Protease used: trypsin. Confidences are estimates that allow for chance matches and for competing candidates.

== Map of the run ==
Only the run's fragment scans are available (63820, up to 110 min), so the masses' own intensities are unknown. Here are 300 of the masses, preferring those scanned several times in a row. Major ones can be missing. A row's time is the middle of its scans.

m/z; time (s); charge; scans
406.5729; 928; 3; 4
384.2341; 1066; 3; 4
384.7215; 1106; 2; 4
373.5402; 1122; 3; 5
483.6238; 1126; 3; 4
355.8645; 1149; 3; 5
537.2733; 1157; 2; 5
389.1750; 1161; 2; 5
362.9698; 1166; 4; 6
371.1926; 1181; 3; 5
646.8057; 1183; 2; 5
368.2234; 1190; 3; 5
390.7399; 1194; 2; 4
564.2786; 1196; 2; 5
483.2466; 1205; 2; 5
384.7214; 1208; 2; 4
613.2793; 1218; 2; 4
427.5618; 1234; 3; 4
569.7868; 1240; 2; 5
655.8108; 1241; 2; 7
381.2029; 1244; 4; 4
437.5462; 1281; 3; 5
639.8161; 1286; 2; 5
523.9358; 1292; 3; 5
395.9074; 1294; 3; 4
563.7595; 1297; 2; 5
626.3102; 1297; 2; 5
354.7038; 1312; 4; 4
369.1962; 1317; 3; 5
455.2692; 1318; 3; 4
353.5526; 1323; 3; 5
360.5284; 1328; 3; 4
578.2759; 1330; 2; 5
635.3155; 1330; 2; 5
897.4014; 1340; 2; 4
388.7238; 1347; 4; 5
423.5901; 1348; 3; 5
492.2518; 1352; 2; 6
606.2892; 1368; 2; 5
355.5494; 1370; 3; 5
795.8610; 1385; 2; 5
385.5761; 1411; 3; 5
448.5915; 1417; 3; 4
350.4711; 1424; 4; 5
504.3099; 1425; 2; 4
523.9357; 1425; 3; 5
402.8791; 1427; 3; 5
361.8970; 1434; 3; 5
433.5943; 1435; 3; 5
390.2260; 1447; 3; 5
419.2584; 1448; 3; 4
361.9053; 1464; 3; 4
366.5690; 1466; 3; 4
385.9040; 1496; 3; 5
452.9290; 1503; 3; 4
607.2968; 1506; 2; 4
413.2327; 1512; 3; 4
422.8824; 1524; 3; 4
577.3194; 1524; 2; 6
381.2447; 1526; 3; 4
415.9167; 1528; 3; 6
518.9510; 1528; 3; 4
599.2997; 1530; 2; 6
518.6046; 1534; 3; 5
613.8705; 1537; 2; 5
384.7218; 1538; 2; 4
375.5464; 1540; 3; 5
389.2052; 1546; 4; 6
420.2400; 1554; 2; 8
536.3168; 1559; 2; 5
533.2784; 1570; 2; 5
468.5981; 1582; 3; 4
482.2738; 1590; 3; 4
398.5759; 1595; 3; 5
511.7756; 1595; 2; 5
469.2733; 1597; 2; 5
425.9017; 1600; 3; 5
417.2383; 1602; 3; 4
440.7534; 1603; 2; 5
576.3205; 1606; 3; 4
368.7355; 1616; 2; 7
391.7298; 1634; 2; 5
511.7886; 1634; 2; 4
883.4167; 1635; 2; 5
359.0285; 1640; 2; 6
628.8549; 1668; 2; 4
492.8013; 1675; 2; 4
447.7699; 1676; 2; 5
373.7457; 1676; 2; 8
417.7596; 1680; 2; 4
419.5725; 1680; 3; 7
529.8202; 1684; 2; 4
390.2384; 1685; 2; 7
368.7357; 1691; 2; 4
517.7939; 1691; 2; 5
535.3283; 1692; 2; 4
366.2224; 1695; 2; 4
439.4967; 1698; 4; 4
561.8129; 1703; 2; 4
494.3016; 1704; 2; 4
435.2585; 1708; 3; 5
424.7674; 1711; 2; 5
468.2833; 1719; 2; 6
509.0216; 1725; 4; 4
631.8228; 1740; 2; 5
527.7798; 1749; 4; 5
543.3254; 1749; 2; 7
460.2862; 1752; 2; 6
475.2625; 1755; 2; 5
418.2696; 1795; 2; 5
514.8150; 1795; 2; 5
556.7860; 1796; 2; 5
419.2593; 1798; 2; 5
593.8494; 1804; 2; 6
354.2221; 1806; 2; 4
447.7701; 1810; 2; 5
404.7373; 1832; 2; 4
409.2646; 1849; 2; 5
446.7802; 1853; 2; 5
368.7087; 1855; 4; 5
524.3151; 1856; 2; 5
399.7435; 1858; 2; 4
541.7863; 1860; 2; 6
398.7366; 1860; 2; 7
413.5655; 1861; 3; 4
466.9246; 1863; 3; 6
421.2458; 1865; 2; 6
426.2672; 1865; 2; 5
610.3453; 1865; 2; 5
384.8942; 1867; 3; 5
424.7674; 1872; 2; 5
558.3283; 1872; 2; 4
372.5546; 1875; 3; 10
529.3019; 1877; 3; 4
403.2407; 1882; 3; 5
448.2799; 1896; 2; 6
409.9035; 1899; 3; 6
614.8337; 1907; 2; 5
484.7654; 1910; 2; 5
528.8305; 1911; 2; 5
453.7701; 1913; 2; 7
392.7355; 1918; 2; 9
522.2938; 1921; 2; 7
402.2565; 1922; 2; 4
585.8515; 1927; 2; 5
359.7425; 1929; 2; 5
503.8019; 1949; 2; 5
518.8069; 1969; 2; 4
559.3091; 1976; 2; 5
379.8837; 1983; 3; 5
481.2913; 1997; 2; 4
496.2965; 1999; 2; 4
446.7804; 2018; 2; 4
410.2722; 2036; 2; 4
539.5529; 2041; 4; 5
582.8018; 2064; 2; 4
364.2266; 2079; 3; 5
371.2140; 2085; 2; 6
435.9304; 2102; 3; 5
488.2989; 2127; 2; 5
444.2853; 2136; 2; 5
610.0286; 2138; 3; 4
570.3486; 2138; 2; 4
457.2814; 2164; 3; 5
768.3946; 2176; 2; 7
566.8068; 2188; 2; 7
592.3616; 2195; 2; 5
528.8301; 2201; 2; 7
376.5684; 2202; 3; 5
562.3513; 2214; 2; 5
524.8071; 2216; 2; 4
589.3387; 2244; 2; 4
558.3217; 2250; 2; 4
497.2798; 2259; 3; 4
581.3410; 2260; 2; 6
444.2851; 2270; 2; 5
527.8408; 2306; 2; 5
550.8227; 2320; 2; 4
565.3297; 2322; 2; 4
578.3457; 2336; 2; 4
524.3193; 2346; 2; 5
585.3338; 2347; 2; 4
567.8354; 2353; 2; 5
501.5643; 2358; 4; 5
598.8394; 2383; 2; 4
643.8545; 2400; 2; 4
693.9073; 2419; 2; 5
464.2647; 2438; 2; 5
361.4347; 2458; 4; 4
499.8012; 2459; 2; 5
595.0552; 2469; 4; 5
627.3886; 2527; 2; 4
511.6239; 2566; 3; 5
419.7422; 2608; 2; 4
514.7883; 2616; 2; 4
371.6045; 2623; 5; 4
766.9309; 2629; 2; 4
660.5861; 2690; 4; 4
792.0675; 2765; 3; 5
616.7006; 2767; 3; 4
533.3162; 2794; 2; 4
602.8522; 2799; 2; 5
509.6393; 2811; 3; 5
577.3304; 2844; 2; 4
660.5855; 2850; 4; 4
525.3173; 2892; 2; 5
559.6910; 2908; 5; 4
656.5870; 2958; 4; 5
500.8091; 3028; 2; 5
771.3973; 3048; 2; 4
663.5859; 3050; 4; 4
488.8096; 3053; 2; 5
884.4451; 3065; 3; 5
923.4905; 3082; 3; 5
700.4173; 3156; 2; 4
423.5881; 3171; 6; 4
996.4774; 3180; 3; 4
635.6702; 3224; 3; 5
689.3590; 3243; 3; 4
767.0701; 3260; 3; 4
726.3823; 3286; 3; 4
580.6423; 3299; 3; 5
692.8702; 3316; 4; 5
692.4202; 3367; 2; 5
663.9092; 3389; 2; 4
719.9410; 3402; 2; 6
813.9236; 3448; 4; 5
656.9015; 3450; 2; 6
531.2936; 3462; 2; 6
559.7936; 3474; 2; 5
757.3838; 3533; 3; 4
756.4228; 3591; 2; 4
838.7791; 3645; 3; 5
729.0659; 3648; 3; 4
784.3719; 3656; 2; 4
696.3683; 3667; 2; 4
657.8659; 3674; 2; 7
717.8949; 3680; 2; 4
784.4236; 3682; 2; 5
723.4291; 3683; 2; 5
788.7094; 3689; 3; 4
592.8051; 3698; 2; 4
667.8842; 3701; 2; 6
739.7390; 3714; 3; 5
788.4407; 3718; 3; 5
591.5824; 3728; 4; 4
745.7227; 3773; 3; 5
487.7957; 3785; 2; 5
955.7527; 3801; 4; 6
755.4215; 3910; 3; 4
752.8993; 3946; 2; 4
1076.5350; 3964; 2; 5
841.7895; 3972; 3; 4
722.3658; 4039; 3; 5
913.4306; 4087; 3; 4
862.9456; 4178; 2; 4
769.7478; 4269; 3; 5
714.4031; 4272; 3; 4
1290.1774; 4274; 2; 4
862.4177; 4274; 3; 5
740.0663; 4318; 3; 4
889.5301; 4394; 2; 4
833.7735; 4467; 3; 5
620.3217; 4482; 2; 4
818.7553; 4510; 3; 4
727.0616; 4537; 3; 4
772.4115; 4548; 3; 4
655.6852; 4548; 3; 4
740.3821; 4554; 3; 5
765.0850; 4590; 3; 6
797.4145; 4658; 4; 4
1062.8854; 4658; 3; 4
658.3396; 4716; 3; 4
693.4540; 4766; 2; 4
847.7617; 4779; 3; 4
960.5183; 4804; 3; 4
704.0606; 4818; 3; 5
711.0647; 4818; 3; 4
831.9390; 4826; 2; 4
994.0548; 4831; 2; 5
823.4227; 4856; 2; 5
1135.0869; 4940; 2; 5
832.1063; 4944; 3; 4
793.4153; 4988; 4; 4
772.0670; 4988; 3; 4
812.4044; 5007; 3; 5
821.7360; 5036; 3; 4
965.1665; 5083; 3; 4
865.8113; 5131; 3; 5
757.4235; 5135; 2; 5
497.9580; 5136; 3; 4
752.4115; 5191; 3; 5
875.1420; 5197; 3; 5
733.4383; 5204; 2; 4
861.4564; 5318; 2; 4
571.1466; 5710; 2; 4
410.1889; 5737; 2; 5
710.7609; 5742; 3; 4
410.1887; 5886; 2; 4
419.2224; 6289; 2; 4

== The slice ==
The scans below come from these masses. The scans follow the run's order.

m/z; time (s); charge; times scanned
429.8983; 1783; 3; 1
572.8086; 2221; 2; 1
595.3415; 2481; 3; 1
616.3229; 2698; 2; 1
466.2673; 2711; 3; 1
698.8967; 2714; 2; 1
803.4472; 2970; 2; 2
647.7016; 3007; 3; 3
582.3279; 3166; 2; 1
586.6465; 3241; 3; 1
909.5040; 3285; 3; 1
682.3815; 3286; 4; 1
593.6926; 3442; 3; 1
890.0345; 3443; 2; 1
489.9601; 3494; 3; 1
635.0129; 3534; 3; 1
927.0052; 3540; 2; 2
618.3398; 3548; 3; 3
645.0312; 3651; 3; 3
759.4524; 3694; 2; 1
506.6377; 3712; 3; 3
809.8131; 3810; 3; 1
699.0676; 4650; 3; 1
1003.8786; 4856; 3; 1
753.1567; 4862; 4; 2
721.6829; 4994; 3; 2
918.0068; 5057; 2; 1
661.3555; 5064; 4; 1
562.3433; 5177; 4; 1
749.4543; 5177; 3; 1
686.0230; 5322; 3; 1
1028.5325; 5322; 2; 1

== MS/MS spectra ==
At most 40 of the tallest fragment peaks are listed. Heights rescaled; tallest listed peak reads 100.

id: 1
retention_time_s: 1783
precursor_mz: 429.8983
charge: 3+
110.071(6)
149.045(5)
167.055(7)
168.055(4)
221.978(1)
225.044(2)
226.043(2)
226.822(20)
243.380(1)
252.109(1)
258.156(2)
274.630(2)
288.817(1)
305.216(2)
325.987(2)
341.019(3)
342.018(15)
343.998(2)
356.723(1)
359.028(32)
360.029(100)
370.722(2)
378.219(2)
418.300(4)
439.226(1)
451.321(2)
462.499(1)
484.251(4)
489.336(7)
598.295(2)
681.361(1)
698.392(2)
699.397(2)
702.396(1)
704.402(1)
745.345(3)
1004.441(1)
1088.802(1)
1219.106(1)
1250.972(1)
Best hit: [TMTpro]-LAHNPEM[Oxidation]R
Estimated confidence: probable
Other possibilities: none in contention
Identified fragments:
- y4(2+), 274.630
- b1, 418.300
- b2, 489.336
- b4(2+), 370.722
- y2-CH4SO, 258.156
- y4-CH4SO, 484.251
- y5-CH4SO, 598.295
- immonium H, 110.071
- whole tag, 305.216

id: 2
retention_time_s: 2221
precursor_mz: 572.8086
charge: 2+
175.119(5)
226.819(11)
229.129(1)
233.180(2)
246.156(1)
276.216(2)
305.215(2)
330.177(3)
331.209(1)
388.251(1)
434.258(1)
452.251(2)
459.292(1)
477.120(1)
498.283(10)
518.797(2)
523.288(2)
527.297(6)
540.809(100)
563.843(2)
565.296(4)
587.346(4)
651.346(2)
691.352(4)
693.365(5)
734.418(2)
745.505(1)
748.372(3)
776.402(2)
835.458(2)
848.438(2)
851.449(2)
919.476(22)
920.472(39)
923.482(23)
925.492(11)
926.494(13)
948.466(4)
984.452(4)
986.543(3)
Best hit: [TMTpro]-M[Oxidation]AQFTAR
Estimated confidence: probable
Other possibilities: none in contention
Identified fragments:
- y1, 175.119
- y2, 246.156
- y6, 693.365
- b1, 452.251
- b2, 523.288
- b3, 651.346
- y2-NH3, 229.129
- y3-NH3, 330.177
- b2-CH4SO, 459.292
- b3-CH4SO, 587.346
- b4-CH4SO, 734.418
- b5-CH4SO, 835.458
- parent-CH4SO(2+), 540.809
- whole tag, 305.215

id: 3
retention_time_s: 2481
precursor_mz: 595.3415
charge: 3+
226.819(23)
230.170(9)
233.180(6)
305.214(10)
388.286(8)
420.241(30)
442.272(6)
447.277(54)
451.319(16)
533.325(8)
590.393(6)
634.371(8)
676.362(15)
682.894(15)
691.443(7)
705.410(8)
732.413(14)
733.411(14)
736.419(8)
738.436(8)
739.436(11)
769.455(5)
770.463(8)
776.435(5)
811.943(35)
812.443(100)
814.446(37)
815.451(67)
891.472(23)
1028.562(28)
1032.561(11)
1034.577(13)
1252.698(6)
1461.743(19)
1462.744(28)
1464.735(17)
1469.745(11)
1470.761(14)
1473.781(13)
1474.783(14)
Best hit: [TMTpro]-DLTAADGQTRK[TMTpro]
Estimated confidence: confident
Other possibilities: none in contention
Identified fragments:
- y1, 451.319
- y5(2+), 447.277
- y10(2+), 682.894
- b1, 420.241
- b2, 533.325
- b3, 634.371
- b4, 705.410
- b6, 891.472
- y2-NH3, 590.393
- y3-NH3, 691.443
- whole tag, 305.214

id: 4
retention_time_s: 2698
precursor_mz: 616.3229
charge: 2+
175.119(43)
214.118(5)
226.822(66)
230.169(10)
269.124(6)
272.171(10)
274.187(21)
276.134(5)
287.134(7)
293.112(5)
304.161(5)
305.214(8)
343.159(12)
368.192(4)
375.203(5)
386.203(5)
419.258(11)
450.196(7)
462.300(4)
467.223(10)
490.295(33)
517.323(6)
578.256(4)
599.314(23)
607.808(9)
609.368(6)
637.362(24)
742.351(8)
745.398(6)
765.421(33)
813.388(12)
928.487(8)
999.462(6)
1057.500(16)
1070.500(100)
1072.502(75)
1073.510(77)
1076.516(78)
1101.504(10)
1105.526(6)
Best hit: [TMTpro]-NAFQYER
Estimated confidence: confident
Other possibilities: none in contention
Identified fragments:
- y1, 175.119
- y2, 304.161
- y3, 467.223
- y5, 742.351
- y6, 813.388
- b1, 419.258
- b2, 490.295
- b3, 637.362
- b4, 765.421
- b5, 928.487
- y2-NH3, 287.134
- y3-NH3, 450.196
- y4-NH3, 578.256
- a2, 462.300
- a3, 609.368
- parent-NH3(2+), 607.808
- whole tag, 305.214

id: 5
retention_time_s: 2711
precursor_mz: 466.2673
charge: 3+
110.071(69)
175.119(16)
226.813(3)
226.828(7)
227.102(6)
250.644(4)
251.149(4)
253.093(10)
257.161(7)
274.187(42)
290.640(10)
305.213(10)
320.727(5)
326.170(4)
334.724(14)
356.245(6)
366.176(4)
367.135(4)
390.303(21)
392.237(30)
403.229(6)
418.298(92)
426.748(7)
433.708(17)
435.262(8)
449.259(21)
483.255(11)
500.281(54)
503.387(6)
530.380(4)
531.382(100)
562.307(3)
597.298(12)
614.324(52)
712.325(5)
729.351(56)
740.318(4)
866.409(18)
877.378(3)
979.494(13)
Best hit: [TMTpro]-ILHDNPEVR
Estimated confidence: confident
Other possibilities: none in contention
Identified fragments:
- y1, 175.119
- y2, 274.187
- y3, 403.229
- y4, 500.281
- y4(2+), 250.644
- y5, 614.324
- y6, 729.351
- y7, 866.409
- y7(2+), 433.708
- y8, 979.494
- b1, 418.298
- b2, 531.382
- b3(2+), 334.724
- b4(2+), 392.237
- b5(2+), 449.259
- b7(2+), 562.307
- y2-NH3, 257.161
- y4-NH3, 483.255
- y5-NH3, 597.298
- y6-NH3, 712.325
- a1, 390.303
- a2, 503.387
- PE internal, 227.102
- LH internal, 251.149
- HD internal, 253.093
- PEV internal, 326.170
- LHD internal, 366.176
- HDN internal, 367.135
- immonium H, 110.071
- whole tag, 305.213

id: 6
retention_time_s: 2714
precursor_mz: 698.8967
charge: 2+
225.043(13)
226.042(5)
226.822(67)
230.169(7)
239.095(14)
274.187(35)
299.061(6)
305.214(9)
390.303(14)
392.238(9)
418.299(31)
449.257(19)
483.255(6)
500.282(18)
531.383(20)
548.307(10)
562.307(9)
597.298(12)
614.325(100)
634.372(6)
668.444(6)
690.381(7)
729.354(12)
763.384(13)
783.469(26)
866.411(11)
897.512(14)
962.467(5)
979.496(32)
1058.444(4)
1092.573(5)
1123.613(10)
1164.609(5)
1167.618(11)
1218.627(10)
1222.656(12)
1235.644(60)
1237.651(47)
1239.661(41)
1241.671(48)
The same neutral mass as scan 5, in a different charge state and at about the same time. Shared peaks include scan 5's b5(2+), b7(2+), y2, y4, y5, y6, y7 and y8.
Best hit: [TMTpro]-ILHDNPEVR
Estimated confidence: confident
Other possibilities: none in contention
Identified fragments:
- y2, 274.187
- y4, 500.282
- y5, 614.325
- y6, 729.354
- y7, 866.411
- y8, 979.496
- b1, 418.299
- b2, 531.383
- b3, 668.444
- b4, 783.469
- b4(2+), 392.238
- b5, 897.512
- b5(2+), 449.257
- b7, 1123.613
- b7(2+), 562.307
- y4-NH3, 483.255
- y5-NH3, 597.298
- y8-NH3, 962.467
- a1, 390.303
- parent-NH3(2+), 690.381
- whole tag, 305.214

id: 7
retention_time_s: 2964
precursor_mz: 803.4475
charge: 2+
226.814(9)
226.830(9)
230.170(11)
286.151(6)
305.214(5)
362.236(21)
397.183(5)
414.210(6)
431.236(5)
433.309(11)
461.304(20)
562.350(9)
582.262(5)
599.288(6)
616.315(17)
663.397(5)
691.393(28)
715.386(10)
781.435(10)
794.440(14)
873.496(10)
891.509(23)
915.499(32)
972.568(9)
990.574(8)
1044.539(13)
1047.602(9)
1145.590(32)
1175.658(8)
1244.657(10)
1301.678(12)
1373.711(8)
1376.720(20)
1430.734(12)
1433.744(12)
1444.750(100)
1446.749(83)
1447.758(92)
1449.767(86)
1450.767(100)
Best hit: [TMTpro]-GVTELSVGQQQR
Estimated confidence: confident
Other possibilities: none in contention
Identified fragments:
- y3, 431.236
- y5, 616.315
- y6, 715.386
- y8, 915.499
- y9, 1044.539
- y10, 1145.590
- y11, 1244.657
- b1, 362.236
- b2, 461.304
- b3, 562.350
- b4, 691.393
- b6, 891.509
- b7, 990.574
- b8, 1047.602
- b9, 1175.658
- y2-NH3, 286.151
- y3-NH3, 414.210
- y5-NH3, 599.288
- b6-H2O, 873.496
- b7-H2O, 972.568
- a2, 433.309
- a4, 663.397
- parent-H2O(2+), 794.440
- whole tag, 305.214

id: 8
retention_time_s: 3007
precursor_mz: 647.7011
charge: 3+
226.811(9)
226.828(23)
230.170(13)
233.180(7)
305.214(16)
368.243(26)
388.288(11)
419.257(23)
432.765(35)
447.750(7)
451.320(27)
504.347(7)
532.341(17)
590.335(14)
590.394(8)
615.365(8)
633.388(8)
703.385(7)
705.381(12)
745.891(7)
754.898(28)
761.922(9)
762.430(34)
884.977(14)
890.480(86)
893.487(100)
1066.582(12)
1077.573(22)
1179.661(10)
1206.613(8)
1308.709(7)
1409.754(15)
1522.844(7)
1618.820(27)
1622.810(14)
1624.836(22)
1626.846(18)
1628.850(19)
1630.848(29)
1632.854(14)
Best hit: [TMTpro]-NITELSDEQRK[TMTpro]
Estimated confidence: confident
Other possibilities: none in contention
Identified fragments:
- y1, 451.320
- y3(2+), 368.243
- y4(2+), 432.765
- y6, 1066.582
- y7, 1179.661
- y7(2+), 590.335
- y8, 1308.709
- y9, 1409.754
- y9(2+), 705.381
- y10, 1522.844
- y10(2+), 761.922
- b1, 419.257
- b2, 532.341
- b3, 633.388
- b4, 762.430
- b7, 1077.573
- b8, 1206.613
- b10(2+), 745.891
- y2-NH3, 590.394
- a2, 504.347
- whole tag, 305.214

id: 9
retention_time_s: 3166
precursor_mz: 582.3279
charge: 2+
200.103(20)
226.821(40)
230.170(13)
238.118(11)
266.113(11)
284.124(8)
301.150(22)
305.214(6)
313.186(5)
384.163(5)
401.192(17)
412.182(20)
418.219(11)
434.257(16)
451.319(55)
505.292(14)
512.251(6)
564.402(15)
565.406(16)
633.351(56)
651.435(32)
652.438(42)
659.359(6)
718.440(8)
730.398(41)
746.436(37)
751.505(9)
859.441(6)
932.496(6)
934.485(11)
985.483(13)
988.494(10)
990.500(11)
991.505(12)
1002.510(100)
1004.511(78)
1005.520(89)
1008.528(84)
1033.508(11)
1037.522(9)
Best hit: [TMTpro]-EAQIWGR
Estimated confidence: probable
Other possibilities: none in contention
Identified fragments:
- y3, 418.219
- y5, 659.359
- y6, 730.398
- b1, 434.257
- b2, 505.292
- b3, 633.351
- b4, 746.436
- y3-NH3, 401.192
- a4, 718.440
- AQI internal, 313.186
- whole tag, 305.214

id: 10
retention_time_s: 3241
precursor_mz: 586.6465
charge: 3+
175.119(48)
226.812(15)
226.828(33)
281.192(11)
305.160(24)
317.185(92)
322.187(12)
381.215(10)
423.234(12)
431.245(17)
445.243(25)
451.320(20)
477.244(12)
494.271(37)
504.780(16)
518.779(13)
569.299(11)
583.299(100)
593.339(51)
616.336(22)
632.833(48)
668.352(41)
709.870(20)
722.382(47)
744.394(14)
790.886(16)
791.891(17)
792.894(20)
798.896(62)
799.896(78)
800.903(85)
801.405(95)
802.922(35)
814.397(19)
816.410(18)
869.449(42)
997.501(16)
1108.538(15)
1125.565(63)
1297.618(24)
Best hit: [TMTpro]-RGDQQFEVATFR
Estimated confidence: confident
Other possibilities: none in contention
Identified fragments:
- y1, 175.119
- y2, 322.187
- y3, 423.234
- y4, 494.271
- y5, 593.339
- y6, 722.382
- y7, 869.449
- y8, 997.501
- y9, 1125.565
- y11, 1297.618
- b3(2+), 317.185
- b4(2+), 381.215
- b5(2+), 445.243
- b6(2+), 518.779
- b7(2+), 583.299
- b8(2+), 632.833
- b9(2+), 668.352
- y2-NH3, 305.160
- y4-NH3, 477.244
- y9-NH3, 1108.538
- b3-NH3, 616.336
- b4-NH3, 744.394
- b10-H2O(2+), 709.870

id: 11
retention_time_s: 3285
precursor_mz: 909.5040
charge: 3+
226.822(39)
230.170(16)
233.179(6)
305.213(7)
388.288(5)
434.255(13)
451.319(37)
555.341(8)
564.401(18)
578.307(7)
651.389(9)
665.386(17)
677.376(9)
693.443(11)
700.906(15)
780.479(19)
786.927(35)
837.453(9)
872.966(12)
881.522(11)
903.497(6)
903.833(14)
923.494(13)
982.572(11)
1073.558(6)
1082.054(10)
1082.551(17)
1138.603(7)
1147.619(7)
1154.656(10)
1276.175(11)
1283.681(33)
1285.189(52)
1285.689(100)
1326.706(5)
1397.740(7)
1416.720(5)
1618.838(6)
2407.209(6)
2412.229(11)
Best hit: [TMTpro]-EGSVK[TMTpro]GYAGDTATTSEIK[TMTpro]
Estimated confidence: confident
Other possibilities: none in contention
Identified fragments:
- y1, 451.319
- y2, 564.401
- y3, 693.443
- y4, 780.479
- y5, 881.522
- y6, 982.572
- y8, 1154.656
- y10, 1326.706
- y11, 1397.740
- b1, 434.255
- b3, 578.307
- b4, 677.376
- b5(2+), 555.341
- b7(2+), 665.386
- b8(2+), 700.906
- b10(2+), 786.927
- b11(2+), 837.453
- b12(2+), 872.966
- b13(2+), 923.494
- b16(2+), 1082.054
- b17(2+), 1138.603
- parent-H2O(3+), 903.497
- parent-NH3(3+), 903.833
- whole tag, 305.213
- b16(2+) M+1, 1082.551

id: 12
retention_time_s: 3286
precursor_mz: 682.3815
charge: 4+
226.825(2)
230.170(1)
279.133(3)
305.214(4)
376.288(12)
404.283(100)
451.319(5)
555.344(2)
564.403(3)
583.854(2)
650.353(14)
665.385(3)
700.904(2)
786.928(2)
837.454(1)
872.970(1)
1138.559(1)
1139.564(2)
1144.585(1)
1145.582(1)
Same neutral mass as scan 11, in a different charge state and at about the same time. Recurring here: that scan's b5(2+), b7(2+), b8(2+), b10(2+), b11(2+), b12(2+), y1 and y2.
Best hit: [TMTpro]-EGSVK[TMTpro]GYAGDTATTSEIK[TMTpro]
Estimated confidence: probable
Other possibilities: none in contention
Identified fragments:
- y1, 451.319
- y2, 564.403
- b5(2+), 555.344
- b6(2+), 583.854
- b7(2+), 665.385
- b8(2+), 700.904
- b10(2+), 786.928
- b11(2+), 837.454
- b12(2+), 872.970
- whole tag, 305.214

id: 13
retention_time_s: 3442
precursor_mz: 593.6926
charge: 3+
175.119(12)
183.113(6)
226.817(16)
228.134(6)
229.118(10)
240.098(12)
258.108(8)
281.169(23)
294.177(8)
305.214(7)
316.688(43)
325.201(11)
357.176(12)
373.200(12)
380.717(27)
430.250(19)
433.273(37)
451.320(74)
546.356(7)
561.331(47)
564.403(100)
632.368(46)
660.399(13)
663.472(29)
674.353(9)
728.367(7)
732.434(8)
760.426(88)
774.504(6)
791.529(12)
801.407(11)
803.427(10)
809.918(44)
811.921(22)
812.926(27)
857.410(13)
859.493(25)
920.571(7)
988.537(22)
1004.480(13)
Best hit: [TMTpro]-QQAQVEQVLK[TMTpro]
Estimated confidence: confident
Other possibilities: none in contention
Identified fragments:
- y1, 451.320
- y2, 564.403
- y3, 663.472
- y4, 791.529
- y5, 920.571
- b1, 433.273
- b2, 561.331
- b3, 632.368
- b4, 760.426
- b5, 859.493
- b6, 988.537
- y4-NH3, 774.504
- a4, 732.434
- QV internal, 228.134
- VE internal, 229.118
- EQ-H2O internal, 240.098
- EQ internal, 258.108
- QVE internal, 357.176
- whole tag, 305.214

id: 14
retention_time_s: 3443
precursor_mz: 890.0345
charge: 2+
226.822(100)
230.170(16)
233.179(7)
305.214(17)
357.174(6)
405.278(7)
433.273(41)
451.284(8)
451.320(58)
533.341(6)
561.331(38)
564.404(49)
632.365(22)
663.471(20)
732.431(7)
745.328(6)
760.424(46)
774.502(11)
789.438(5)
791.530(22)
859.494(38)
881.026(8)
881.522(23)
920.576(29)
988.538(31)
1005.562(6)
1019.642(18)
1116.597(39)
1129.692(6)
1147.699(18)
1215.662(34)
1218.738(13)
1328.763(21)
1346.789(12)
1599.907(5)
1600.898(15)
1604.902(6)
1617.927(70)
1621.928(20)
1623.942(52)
The same neutral mass as scan 13, at another charge and at about the same time. The peaks in common include that scan's b4, b5, b6, y1, y2, y3, y4 and y5.
Best hit: [TMTpro]-QQAQVEQVLK[TMTpro]
Estimated confidence: confident
Other possibilities: none in contention
Identified fragments:
- y1, 451.320
- y2, 564.404
- y3, 663.471
- y4, 791.530
- y5, 920.576
- y6, 1019.642
- y7, 1147.699
- y8, 1218.738
- y9, 1346.789
- b1, 433.273
- b2, 561.331
- b3, 632.365
- b4, 760.424
- b5, 859.494
- b6, 988.538
- b7, 1116.597
- b8, 1215.662
- y4-NH3, 774.502
- y7-H2O, 1129.692
- a1, 405.278
- a2, 533.341
- a4, 732.431
- parent-H2O(2+), 881.026
- parent-NH3(2+), 881.522
- QVE internal, 357.174
- whole tag, 305.214

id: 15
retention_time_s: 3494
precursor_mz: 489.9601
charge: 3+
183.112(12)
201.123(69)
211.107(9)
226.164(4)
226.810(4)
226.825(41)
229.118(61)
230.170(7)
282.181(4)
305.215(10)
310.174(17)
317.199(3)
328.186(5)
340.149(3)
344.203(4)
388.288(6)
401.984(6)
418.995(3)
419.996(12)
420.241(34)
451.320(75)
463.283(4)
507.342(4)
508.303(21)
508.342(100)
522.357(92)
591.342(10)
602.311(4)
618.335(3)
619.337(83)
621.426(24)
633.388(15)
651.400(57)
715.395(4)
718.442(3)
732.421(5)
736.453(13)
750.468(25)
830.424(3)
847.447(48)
Best hit: [TMTpro]-DAQLDLGK[TMTpro]
Estimated confidence: probable
Other possibilities: none in contention
Identified fragments:
- y1, 451.320
- y1(2+), 226.164
- y2, 508.342
- y3, 621.426
- y4, 736.453
- b1, 420.241
- b3, 619.337
- b4, 732.421
- b5, 847.447
- y4-H2O, 718.442
- b3-NH3, 602.311
- b4-NH3, 715.395
- b5-NH3, 830.424
- a2, 463.283
- a3, 591.342
- LD-CO internal, 201.123
- LD internal, 229.118
- whole tag, 305.215

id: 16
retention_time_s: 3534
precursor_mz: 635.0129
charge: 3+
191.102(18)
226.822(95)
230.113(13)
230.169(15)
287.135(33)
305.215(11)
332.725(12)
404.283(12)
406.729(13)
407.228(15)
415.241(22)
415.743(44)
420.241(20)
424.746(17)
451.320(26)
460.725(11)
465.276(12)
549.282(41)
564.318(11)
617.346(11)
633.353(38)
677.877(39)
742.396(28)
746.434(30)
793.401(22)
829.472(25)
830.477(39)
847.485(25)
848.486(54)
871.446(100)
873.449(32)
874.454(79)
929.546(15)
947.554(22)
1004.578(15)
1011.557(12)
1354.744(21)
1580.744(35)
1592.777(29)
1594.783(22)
Best hit: [TMTpro]-DEPFVSMEGK[TMTpro]R
Estimated confidence: confident
Other possibilities: none in contention
Identified fragments:
- y3(2+), 332.725
- y6, 1011.557
- y9, 1354.744
- y9(2+), 677.877
- y10(2+), 742.396
- b1, 420.241
- b2, 549.282
- b4, 793.401
- b5-H2O, 874.454
- whole tag, 305.215

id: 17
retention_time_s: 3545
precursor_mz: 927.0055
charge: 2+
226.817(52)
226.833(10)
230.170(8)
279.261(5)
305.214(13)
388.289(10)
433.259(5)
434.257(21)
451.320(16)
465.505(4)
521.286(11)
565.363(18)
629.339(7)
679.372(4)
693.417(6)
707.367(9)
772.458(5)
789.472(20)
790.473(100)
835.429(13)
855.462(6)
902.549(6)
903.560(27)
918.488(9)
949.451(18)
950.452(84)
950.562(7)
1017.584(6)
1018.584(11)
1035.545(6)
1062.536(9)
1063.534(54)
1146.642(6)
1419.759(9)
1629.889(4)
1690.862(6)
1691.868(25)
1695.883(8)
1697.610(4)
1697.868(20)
Best hit: [TMTpro]-ESWQDLPQNK[TMTpro]
Estimated confidence: confident
Other possibilities: none in contention
Identified fragments:
- y1, 451.320
- y2, 565.363
- y3, 693.417
- y4, 790.473
- y5, 903.560
- y6, 1018.584
- y7, 1146.642
- y9, 1419.759
- b1, 434.257
- b2, 521.286
- b3, 707.367
- b4, 835.429
- b5, 950.452
- b6, 1063.534
- y4-H2O, 772.458
- a3, 679.372
- a6, 1035.545
- parent-NH3(2+), 918.488
- whole tag, 305.214

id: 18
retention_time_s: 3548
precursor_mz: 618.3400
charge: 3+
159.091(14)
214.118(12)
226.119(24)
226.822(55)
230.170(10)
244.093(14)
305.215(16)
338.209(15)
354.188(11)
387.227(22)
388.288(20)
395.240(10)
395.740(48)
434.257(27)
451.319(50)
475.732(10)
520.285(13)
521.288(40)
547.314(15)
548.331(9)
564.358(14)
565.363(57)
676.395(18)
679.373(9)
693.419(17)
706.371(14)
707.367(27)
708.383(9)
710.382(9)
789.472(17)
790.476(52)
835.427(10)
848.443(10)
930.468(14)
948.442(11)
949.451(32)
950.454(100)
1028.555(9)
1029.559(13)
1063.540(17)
The same neutral mass as scan 17, in a different charge state and at about the same time. Shared peaks include scan 17's b3, b4, b5, b6, y1, y2, y3 and y4.
Best hit: [TMTpro]-ESWQDLPQNK[TMTpro]
Estimated confidence: confident
Other possibilities: none in contention
Identified fragments:
- y1, 451.319
- y2, 565.363
- y3, 693.419
- y4, 790.476
- y4(2+), 395.740
- y9(2+), 710.382
- b1, 434.257
- b2, 521.288
- b3, 707.367
- b4, 835.427
- b5, 950.454
- b6, 1063.540
- y2-NH3, 548.331
- y3-NH3, 676.395
- y4-NH3(2+), 387.227
- a3, 679.373
- PQ internal, 226.119
- QD internal, 244.093
- immonium W, 159.091
- whole tag, 305.215

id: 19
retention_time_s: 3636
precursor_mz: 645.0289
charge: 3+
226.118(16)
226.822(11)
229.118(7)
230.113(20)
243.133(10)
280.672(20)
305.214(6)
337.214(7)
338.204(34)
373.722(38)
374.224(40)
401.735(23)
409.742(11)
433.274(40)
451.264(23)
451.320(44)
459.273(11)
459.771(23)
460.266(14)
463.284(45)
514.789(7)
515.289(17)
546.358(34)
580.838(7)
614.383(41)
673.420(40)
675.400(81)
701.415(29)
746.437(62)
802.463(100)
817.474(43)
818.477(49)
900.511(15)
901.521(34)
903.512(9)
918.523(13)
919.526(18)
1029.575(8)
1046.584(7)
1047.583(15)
Best hit: [TMTpro]-GTPIEVETTSYK[TMTpro]
Estimated confidence: confident
Other possibilities: none in contention
Identified fragments:
- y1, 451.320
- y2, 614.383
- y3, 701.415
- y4(2+), 401.735
- y5, 903.512
- b2, 463.284
- b4, 673.420
- b5, 802.463
- whole tag, 305.214

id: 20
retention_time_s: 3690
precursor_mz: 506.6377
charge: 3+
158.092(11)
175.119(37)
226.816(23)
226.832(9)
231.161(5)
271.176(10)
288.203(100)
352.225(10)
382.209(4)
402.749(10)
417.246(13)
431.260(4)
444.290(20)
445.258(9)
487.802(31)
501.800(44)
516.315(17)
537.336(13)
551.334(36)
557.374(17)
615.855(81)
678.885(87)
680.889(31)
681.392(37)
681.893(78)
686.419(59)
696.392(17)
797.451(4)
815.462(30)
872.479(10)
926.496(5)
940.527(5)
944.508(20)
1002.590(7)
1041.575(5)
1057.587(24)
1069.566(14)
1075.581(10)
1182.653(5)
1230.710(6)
Best hit: [TMTpro]-RLEEGLVELR
Estimated confidence: confident
Other possibilities: none in contention
Identified fragments:
- y1, 175.119
- y2, 288.203
- y3, 417.246
- y4, 516.315
- y6, 686.419
- y7, 815.462
- y8, 944.508
- y9, 1057.587
- b1(2+), 231.161
- b3(2+), 352.225
- b5(2+), 445.258
- b6, 1002.590
- b6(2+), 501.800
- b7(2+), 551.334
- b8, 1230.710
- b8(2+), 615.855
- y1-NH3, 158.092
- y2-NH3, 271.176
- y7-H2O, 797.451
- y8-H2O, 926.496
- b2-NH3, 557.374
- b5-NH3, 872.479

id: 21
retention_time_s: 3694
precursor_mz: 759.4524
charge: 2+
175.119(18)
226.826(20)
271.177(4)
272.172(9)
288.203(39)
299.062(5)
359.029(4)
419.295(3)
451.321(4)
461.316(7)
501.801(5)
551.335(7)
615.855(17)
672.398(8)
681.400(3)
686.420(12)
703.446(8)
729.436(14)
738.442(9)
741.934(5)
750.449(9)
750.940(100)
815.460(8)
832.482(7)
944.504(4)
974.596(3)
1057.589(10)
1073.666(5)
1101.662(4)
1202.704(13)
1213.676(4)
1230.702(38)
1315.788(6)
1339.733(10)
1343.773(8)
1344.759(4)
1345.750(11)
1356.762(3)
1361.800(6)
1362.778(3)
Same neutral mass as scan 20, at another charge and at about the same time. Recurring here: that scan's b8, b8(2+), y1, y2, y6, y7, y8 and y9.
Best hit: [TMTpro]-RLEEGLVELR
Estimated confidence: confident
Other possibilities: none in contention
Identified fragments:
- y1, 175.119
- y2, 288.203
- y6, 686.420
- y7, 815.460
- y8, 944.504
- y9, 1057.589
- b1, 461.316
- b3, 703.446
- b4, 832.482
- b6(2+), 501.801
- b7, 1101.662
- b7(2+), 551.335
- b8, 1230.702
- b8(2+), 615.855
- b9(2+), 672.398
- y2-NH3, 271.177
- b8-NH3, 1213.676
- a7, 1073.666
- a8, 1202.704
- parent-H2O(2+), 750.449
- parent-NH3(2+), 750.940

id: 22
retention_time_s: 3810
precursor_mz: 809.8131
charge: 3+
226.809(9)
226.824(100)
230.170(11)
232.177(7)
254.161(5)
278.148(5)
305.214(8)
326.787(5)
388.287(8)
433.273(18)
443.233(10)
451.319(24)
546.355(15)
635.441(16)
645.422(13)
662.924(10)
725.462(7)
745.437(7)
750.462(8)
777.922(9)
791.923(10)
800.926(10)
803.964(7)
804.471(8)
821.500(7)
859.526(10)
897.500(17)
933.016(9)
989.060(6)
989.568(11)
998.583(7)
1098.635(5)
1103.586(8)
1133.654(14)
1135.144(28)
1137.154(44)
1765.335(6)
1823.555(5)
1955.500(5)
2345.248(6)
Best hit: [TMTpro]-QIVVDEDAK[TMTpro]ADAIK[TMTpro]
Estimated confidence: confident
Other possibilities: none in contention
Identified fragments:
- y1, 451.319
- y3, 635.441
- y4, 750.462
- y5, 821.500
- y7(2+), 662.924
- b1, 433.273
- b2, 546.355
- b3, 645.422
- b5, 859.526
- b7, 1103.586
- b9(2+), 803.964
- b13(2+), 989.060
- y5-NH3, 804.471
- y12-NH3(2+), 933.016
- y13-NH3(2+), 989.568
- whole tag, 305.214

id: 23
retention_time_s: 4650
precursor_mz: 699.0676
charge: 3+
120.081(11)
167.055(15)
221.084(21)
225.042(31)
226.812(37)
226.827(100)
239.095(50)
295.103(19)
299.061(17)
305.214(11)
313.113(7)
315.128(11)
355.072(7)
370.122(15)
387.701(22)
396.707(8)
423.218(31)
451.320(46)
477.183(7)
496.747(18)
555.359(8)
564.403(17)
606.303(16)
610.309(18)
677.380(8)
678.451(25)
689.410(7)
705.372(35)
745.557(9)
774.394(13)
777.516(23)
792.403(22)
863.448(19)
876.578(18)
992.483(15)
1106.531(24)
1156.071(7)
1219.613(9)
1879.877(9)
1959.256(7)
Best hit: [TMTpro]-GDEVSAENIVVNLK[TMTpro]
Estimated confidence: confident
Other possibilities: none in contention
Identified fragments:
- y1, 451.320
- y2, 564.403
- y3, 678.451
- y4, 777.516
- y5, 876.578
- b3, 606.303
- b4, 705.372
- b5, 792.403
- b6, 863.448
- b7, 992.483
- b8, 1106.531
- b9, 1219.613
- b5-H2O, 774.394
- a4, 677.380
- AEN internal, 315.128
- whole tag, 305.214

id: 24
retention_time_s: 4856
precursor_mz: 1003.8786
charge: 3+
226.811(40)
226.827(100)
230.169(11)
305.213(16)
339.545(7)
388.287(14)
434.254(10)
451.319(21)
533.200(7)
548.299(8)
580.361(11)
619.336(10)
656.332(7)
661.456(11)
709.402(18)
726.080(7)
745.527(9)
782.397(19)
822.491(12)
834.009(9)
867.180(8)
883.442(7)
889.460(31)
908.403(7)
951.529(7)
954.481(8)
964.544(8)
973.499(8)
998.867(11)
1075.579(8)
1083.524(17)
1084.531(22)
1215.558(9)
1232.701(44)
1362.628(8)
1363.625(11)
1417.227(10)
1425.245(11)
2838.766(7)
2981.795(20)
Best hit: [TMTpro]-ENAYTAEMMK[TMTpro]PALELEEK[TMTpro]
Estimated confidence: confident
Other possibilities: none in contention
Identified fragments:
- y1, 451.319
- y2, 580.361
- y3, 709.402
- y4, 822.491
- y5, 951.529
- y8, 1232.701
- b1, 434.254
- b2, 548.299
- b3, 619.336
- b4, 782.397
- b5, 883.442
- b6, 954.481
- b7, 1083.524
- b10(2+), 889.460
- b12(2+), 973.499
- whole tag, 305.213
- b7 M+1, 1084.531

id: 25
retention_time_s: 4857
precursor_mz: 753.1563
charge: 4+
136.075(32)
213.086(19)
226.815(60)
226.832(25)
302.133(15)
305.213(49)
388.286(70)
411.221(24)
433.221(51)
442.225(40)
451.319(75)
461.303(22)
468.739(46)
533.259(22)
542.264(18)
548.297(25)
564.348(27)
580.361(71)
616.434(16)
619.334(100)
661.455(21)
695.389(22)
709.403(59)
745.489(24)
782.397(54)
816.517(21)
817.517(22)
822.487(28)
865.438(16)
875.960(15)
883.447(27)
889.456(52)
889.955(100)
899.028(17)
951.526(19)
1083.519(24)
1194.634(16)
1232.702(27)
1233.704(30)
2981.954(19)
The same neutral mass as scan 24, at another charge and at about the same time. Recurring here: scan 24's b7, b10(2+), y1, y2, y3, y4, y5 and y8.
Best hit: [TMTpro]-ENAYTAEMMK[TMTpro]PALELEEK[TMTpro]
Estimated confidence: confident
Other possibilities: none in contention
Identified fragments:
- y1, 451.319
- y2, 580.361
- y3, 709.403
- y4, 822.487
- y5, 951.526
- y8, 1232.702
- b2, 548.297
- b3, 619.334
- b4, 782.397
- b5, 883.447
- b7, 1083.519
- b10(2+), 889.456
- b5-H2O, 865.438
- TAE internal, 302.133
- PALE internal, 411.221
- MK[TMTpro] internal, 564.348
- MMK[TMTpro] internal, 695.389
- immonium Y, 136.075
- whole tag, 305.213
- b10(2+) M+1, 889.955
- y8 M+1, 1233.704

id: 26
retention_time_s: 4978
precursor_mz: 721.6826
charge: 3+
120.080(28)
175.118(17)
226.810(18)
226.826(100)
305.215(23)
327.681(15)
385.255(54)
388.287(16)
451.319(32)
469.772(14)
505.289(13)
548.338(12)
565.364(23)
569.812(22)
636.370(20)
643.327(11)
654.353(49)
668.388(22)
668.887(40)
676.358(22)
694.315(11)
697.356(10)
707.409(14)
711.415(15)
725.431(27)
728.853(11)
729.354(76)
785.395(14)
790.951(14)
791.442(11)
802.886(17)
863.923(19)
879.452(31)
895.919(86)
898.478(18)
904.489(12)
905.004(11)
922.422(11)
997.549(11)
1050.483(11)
Best hit: [TMTpro]-MSLAGDFSGADIDADAFR
Estimated confidence: probable
Other possibilities: none in contention
Identified fragments:
- y1, 175.118
- y6, 694.315
- y8, 922.422
- y10, 1050.483
- b3, 636.370
- b4, 707.409
- b6, 879.452
- immonium F, 120.080
- whole tag, 305.215

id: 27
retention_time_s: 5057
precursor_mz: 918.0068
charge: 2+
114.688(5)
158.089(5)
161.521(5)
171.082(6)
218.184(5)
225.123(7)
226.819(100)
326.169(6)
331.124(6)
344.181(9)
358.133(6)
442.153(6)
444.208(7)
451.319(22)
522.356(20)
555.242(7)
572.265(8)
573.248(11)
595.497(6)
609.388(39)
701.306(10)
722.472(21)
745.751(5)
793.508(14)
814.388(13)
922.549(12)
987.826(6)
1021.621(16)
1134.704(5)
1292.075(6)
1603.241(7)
Best hit: [Acetyl]-SLTNDQIVEALSAK[TMTpro]
Estimated confidence: confident
Other possibilities: none in contention
Identified fragments:
- y1, 451.319
- y2, 522.356
- y3, 609.388
- y4, 722.472
- y5, 793.508
- y6, 922.549
- y7, 1021.621
- y8, 1134.704
- b3, 344.181
- b5, 573.248
- b6, 701.306
- b7, 814.388
- b2-H2O, 225.123
- b3-H2O, 326.169
- b5-H2O, 555.242
- TND internal, 331.124
- NDQ internal, 358.133
- LTND internal, 444.208

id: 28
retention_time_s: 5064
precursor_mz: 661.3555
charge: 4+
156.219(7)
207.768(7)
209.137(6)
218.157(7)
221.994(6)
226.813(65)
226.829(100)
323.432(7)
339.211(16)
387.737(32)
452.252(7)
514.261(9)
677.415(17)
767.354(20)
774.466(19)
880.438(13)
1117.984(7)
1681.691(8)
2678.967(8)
Best hit: [TMTpro]-M[Oxidation]GEEIFVAEQFVPAPPEK[TMTpro]
Estimated confidence: probable
Other possibilities: none in contention
Identified fragments:
- y3, 677.415
- y3(2+), 339.211
- y4, 774.466
- y4(2+), 387.737
- b1, 452.252
- b4, 767.354
- b5, 880.438

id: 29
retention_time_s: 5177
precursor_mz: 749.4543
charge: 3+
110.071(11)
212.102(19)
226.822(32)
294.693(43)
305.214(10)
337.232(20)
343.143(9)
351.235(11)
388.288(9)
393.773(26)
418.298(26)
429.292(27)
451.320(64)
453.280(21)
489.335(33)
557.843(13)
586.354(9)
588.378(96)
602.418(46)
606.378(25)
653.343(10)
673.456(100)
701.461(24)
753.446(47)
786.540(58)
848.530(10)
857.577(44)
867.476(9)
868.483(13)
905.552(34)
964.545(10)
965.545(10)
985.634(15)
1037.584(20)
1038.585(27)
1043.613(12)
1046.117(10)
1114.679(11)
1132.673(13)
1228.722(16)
Best hit: [TMTpro]-LAIALAQEGGIGFIHK[TMTpro]
Estimated confidence: confident
Other possibilities: none in contention
Identified fragments:
- y1, 451.320
- y2, 588.378
- y2(2+), 294.693
- y3, 701.461
- y3(2+), 351.235
- y4, 848.530
- y5, 905.552
- y5(2+), 453.280
- y8, 1132.673
- b1, 418.298
- b2, 489.335
- b3, 602.418
- b4, 673.456
- b5, 786.540
- b6, 857.577
- b7, 985.634
- b8, 1114.679
- b10, 1228.722
- immonium H, 110.071
- whole tag, 305.214
Looks chimeric with: [TMTpro]-STIFPNMIGLTIAVHNGR, 3+, precursor 749.08. Ions: b3 606.378, y6 653.343, b4 753.446, y8 867.476, b6 964.545, y10 1037.584

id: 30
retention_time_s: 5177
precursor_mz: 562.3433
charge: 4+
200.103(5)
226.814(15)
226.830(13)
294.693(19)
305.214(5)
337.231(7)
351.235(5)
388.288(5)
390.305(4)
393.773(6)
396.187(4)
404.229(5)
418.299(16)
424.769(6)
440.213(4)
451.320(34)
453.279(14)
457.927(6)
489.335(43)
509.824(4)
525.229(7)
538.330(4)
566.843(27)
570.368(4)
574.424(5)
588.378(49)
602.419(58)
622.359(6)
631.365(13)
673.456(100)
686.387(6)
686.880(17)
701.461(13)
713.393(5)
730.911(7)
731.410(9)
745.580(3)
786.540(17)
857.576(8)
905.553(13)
Same neutral mass as scan 29, in a different charge state and at about the same time. Recurring here: that scan's b6, y1, y2, y2(2+), y3, y3(2+), y5 and y5(2+).
Best hit: [TMTpro]-LAIALAQEGGIGFIHK[TMTpro]
Estimated confidence: confident
Other possibilities: none in contention
Identified fragments:
- y1, 451.320
- y2, 588.378
- y2(2+), 294.693
- y3, 701.461
- y3(2+), 351.235
- y4(2+), 424.769
- y5, 905.553
- y5(2+), 453.279
- y6(2+), 509.824
- y7(2+), 538.330
- y8(2+), 566.843
- y9(2+), 631.365
- y11(2+), 730.911
- b1, 418.299
- b2, 489.335
- b3, 602.419
- b4, 673.456
- b5, 786.540
- b6, 857.576
- y2-H2O, 570.368
- y9-H2O(2+), 622.359
- y10-H2O(2+), 686.387
- y10-NH3(2+), 686.880
- a1, 390.305
- a3, 574.424
- AQ internal, 200.103
- whole tag, 305.214
- y11(2+) M+1, 731.410

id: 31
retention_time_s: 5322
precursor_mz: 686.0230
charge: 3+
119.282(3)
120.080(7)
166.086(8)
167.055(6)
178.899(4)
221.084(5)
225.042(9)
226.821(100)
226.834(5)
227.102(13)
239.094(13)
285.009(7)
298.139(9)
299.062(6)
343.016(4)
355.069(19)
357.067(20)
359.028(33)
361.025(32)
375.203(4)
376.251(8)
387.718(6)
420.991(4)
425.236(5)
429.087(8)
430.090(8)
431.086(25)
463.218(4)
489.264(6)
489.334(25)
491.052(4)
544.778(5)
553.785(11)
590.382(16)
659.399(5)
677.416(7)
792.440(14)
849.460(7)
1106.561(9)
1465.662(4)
Best hit: [TMTpro]-AITSDGQEIFLNPEAF
Estimated confidence: confident
Other possibilities: none in contention
Identified fragments:
- y1, 166.086
- y4, 463.218
- b1, 376.251
- b2, 489.334
- b3, 590.382
- b4, 677.416
- b5, 792.440
- b6, 849.460
- b8, 1106.561
- b4-H2O, 659.399
- PEA internal, 298.139
- FLN internal, 375.203
- immonium F, 120.080

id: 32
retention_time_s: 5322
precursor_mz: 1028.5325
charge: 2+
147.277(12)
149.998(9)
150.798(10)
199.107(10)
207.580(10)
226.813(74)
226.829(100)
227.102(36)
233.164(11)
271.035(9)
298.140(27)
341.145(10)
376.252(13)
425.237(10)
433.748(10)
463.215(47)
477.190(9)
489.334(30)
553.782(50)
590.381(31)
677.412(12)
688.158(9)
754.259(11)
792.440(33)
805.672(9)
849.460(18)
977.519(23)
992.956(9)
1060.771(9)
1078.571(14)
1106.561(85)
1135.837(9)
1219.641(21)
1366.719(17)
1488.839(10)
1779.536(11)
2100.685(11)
The same neutral mass as scan 31, at another charge and at about the same time. Recurring here: scan 31's b1, b2, b3, b4, b5, b6, b8 and y4.
Best hit: [TMTpro]-AITSDGQEIFLNPEAF
Estimated confidence: confident
Other possibilities: none in contention
Identified fragments:
- y4, 463.215
- b1, 376.252
- b2, 489.334
- b3, 590.381
- b4, 677.412
- b5, 792.440
- b6, 849.460
- b7, 977.519
- b8, 1106.561
- b9, 1219.641
- b10, 1366.719
- a8, 1078.571
- PEA internal, 298.140
- NPE internal, 341.145

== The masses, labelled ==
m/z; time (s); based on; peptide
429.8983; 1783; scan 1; [TMTpro]-LAHNPEM[Oxidation]R
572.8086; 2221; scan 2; [TMTpro]-M[Oxidation]AQFTAR
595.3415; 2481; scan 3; [TMTpro]-DLTAADGQTRK[TMTpro]
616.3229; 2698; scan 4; [TMTpro]-NAFQYER
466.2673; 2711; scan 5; [TMTpro]-ILHDNPEVR
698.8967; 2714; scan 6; [TMTpro]-ILHDNPEVR
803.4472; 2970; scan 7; [TMTpro]-GVTELSVGQQQR
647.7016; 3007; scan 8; [TMTpro]-NITELSDEQRK[TMTpro]
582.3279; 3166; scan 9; [TMTpro]-EAQIWGR
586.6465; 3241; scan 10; [TMTpro]-RGDQQFEVATFR
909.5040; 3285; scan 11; [TMTpro]-EGSVK[TMTpro]GYAGDTATTSEIK[TMTpro]
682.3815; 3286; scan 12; [TMTpro]-EGSVK[TMTpro]GYAGDTATTSEIK[TMTpro]
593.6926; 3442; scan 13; [TMTpro]-QQAQVEQVLK[TMTpro]
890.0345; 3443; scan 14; [TMTpro]-QQAQVEQVLK[TMTpro]
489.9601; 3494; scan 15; [TMTpro]-DAQLDLGK[TMTpro]
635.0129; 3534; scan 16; [TMTpro]-DEPFVSMEGK[TMTpro]R
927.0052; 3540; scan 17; [TMTpro]-ESWQDLPQNK[TMTpro]
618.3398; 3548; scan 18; [TMTpro]-ESWQDLPQNK[TMTpro]
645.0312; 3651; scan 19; [TMTpro]-GTPIEVETTSYK[TMTpro]
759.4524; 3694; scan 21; [TMTpro]-RLEEGLVELR
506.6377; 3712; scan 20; [TMTpro]-RLEEGLVELR
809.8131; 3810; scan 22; [TMTpro]-QIVVDEDAK[TMTpro]ADAIK[TMTpro]
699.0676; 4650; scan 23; [TMTpro]-GDEVSAENIVVNLK[TMTpro]
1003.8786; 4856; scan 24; [TMTpro]-ENAYTAEMMK[TMTpro]PALELEEK[TMTpro]
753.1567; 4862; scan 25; [TMTpro]-ENAYTAEMMK[TMTpro]PALELEEK[TMTpro]
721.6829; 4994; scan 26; [TMTpro]-MSLAGDFSGADIDADAFR
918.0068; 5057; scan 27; [Acetyl]-SLTNDQIVEALSAK[TMTpro]
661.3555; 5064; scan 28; [TMTpro]-M[Oxidation]GEEIFVAEQFVPAPPEK[TMTpro]
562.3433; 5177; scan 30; [TMTpro]-LAIALAQEGGIGFIHK[TMTpro]
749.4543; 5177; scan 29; [TMTpro]-LAIALAQEGGIGFIHK[TMTpro]
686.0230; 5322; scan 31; [TMTpro]-AITSDGQEIFLNPEAF
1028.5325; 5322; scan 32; [TMTpro]-AITSDGQEIFLNPEAF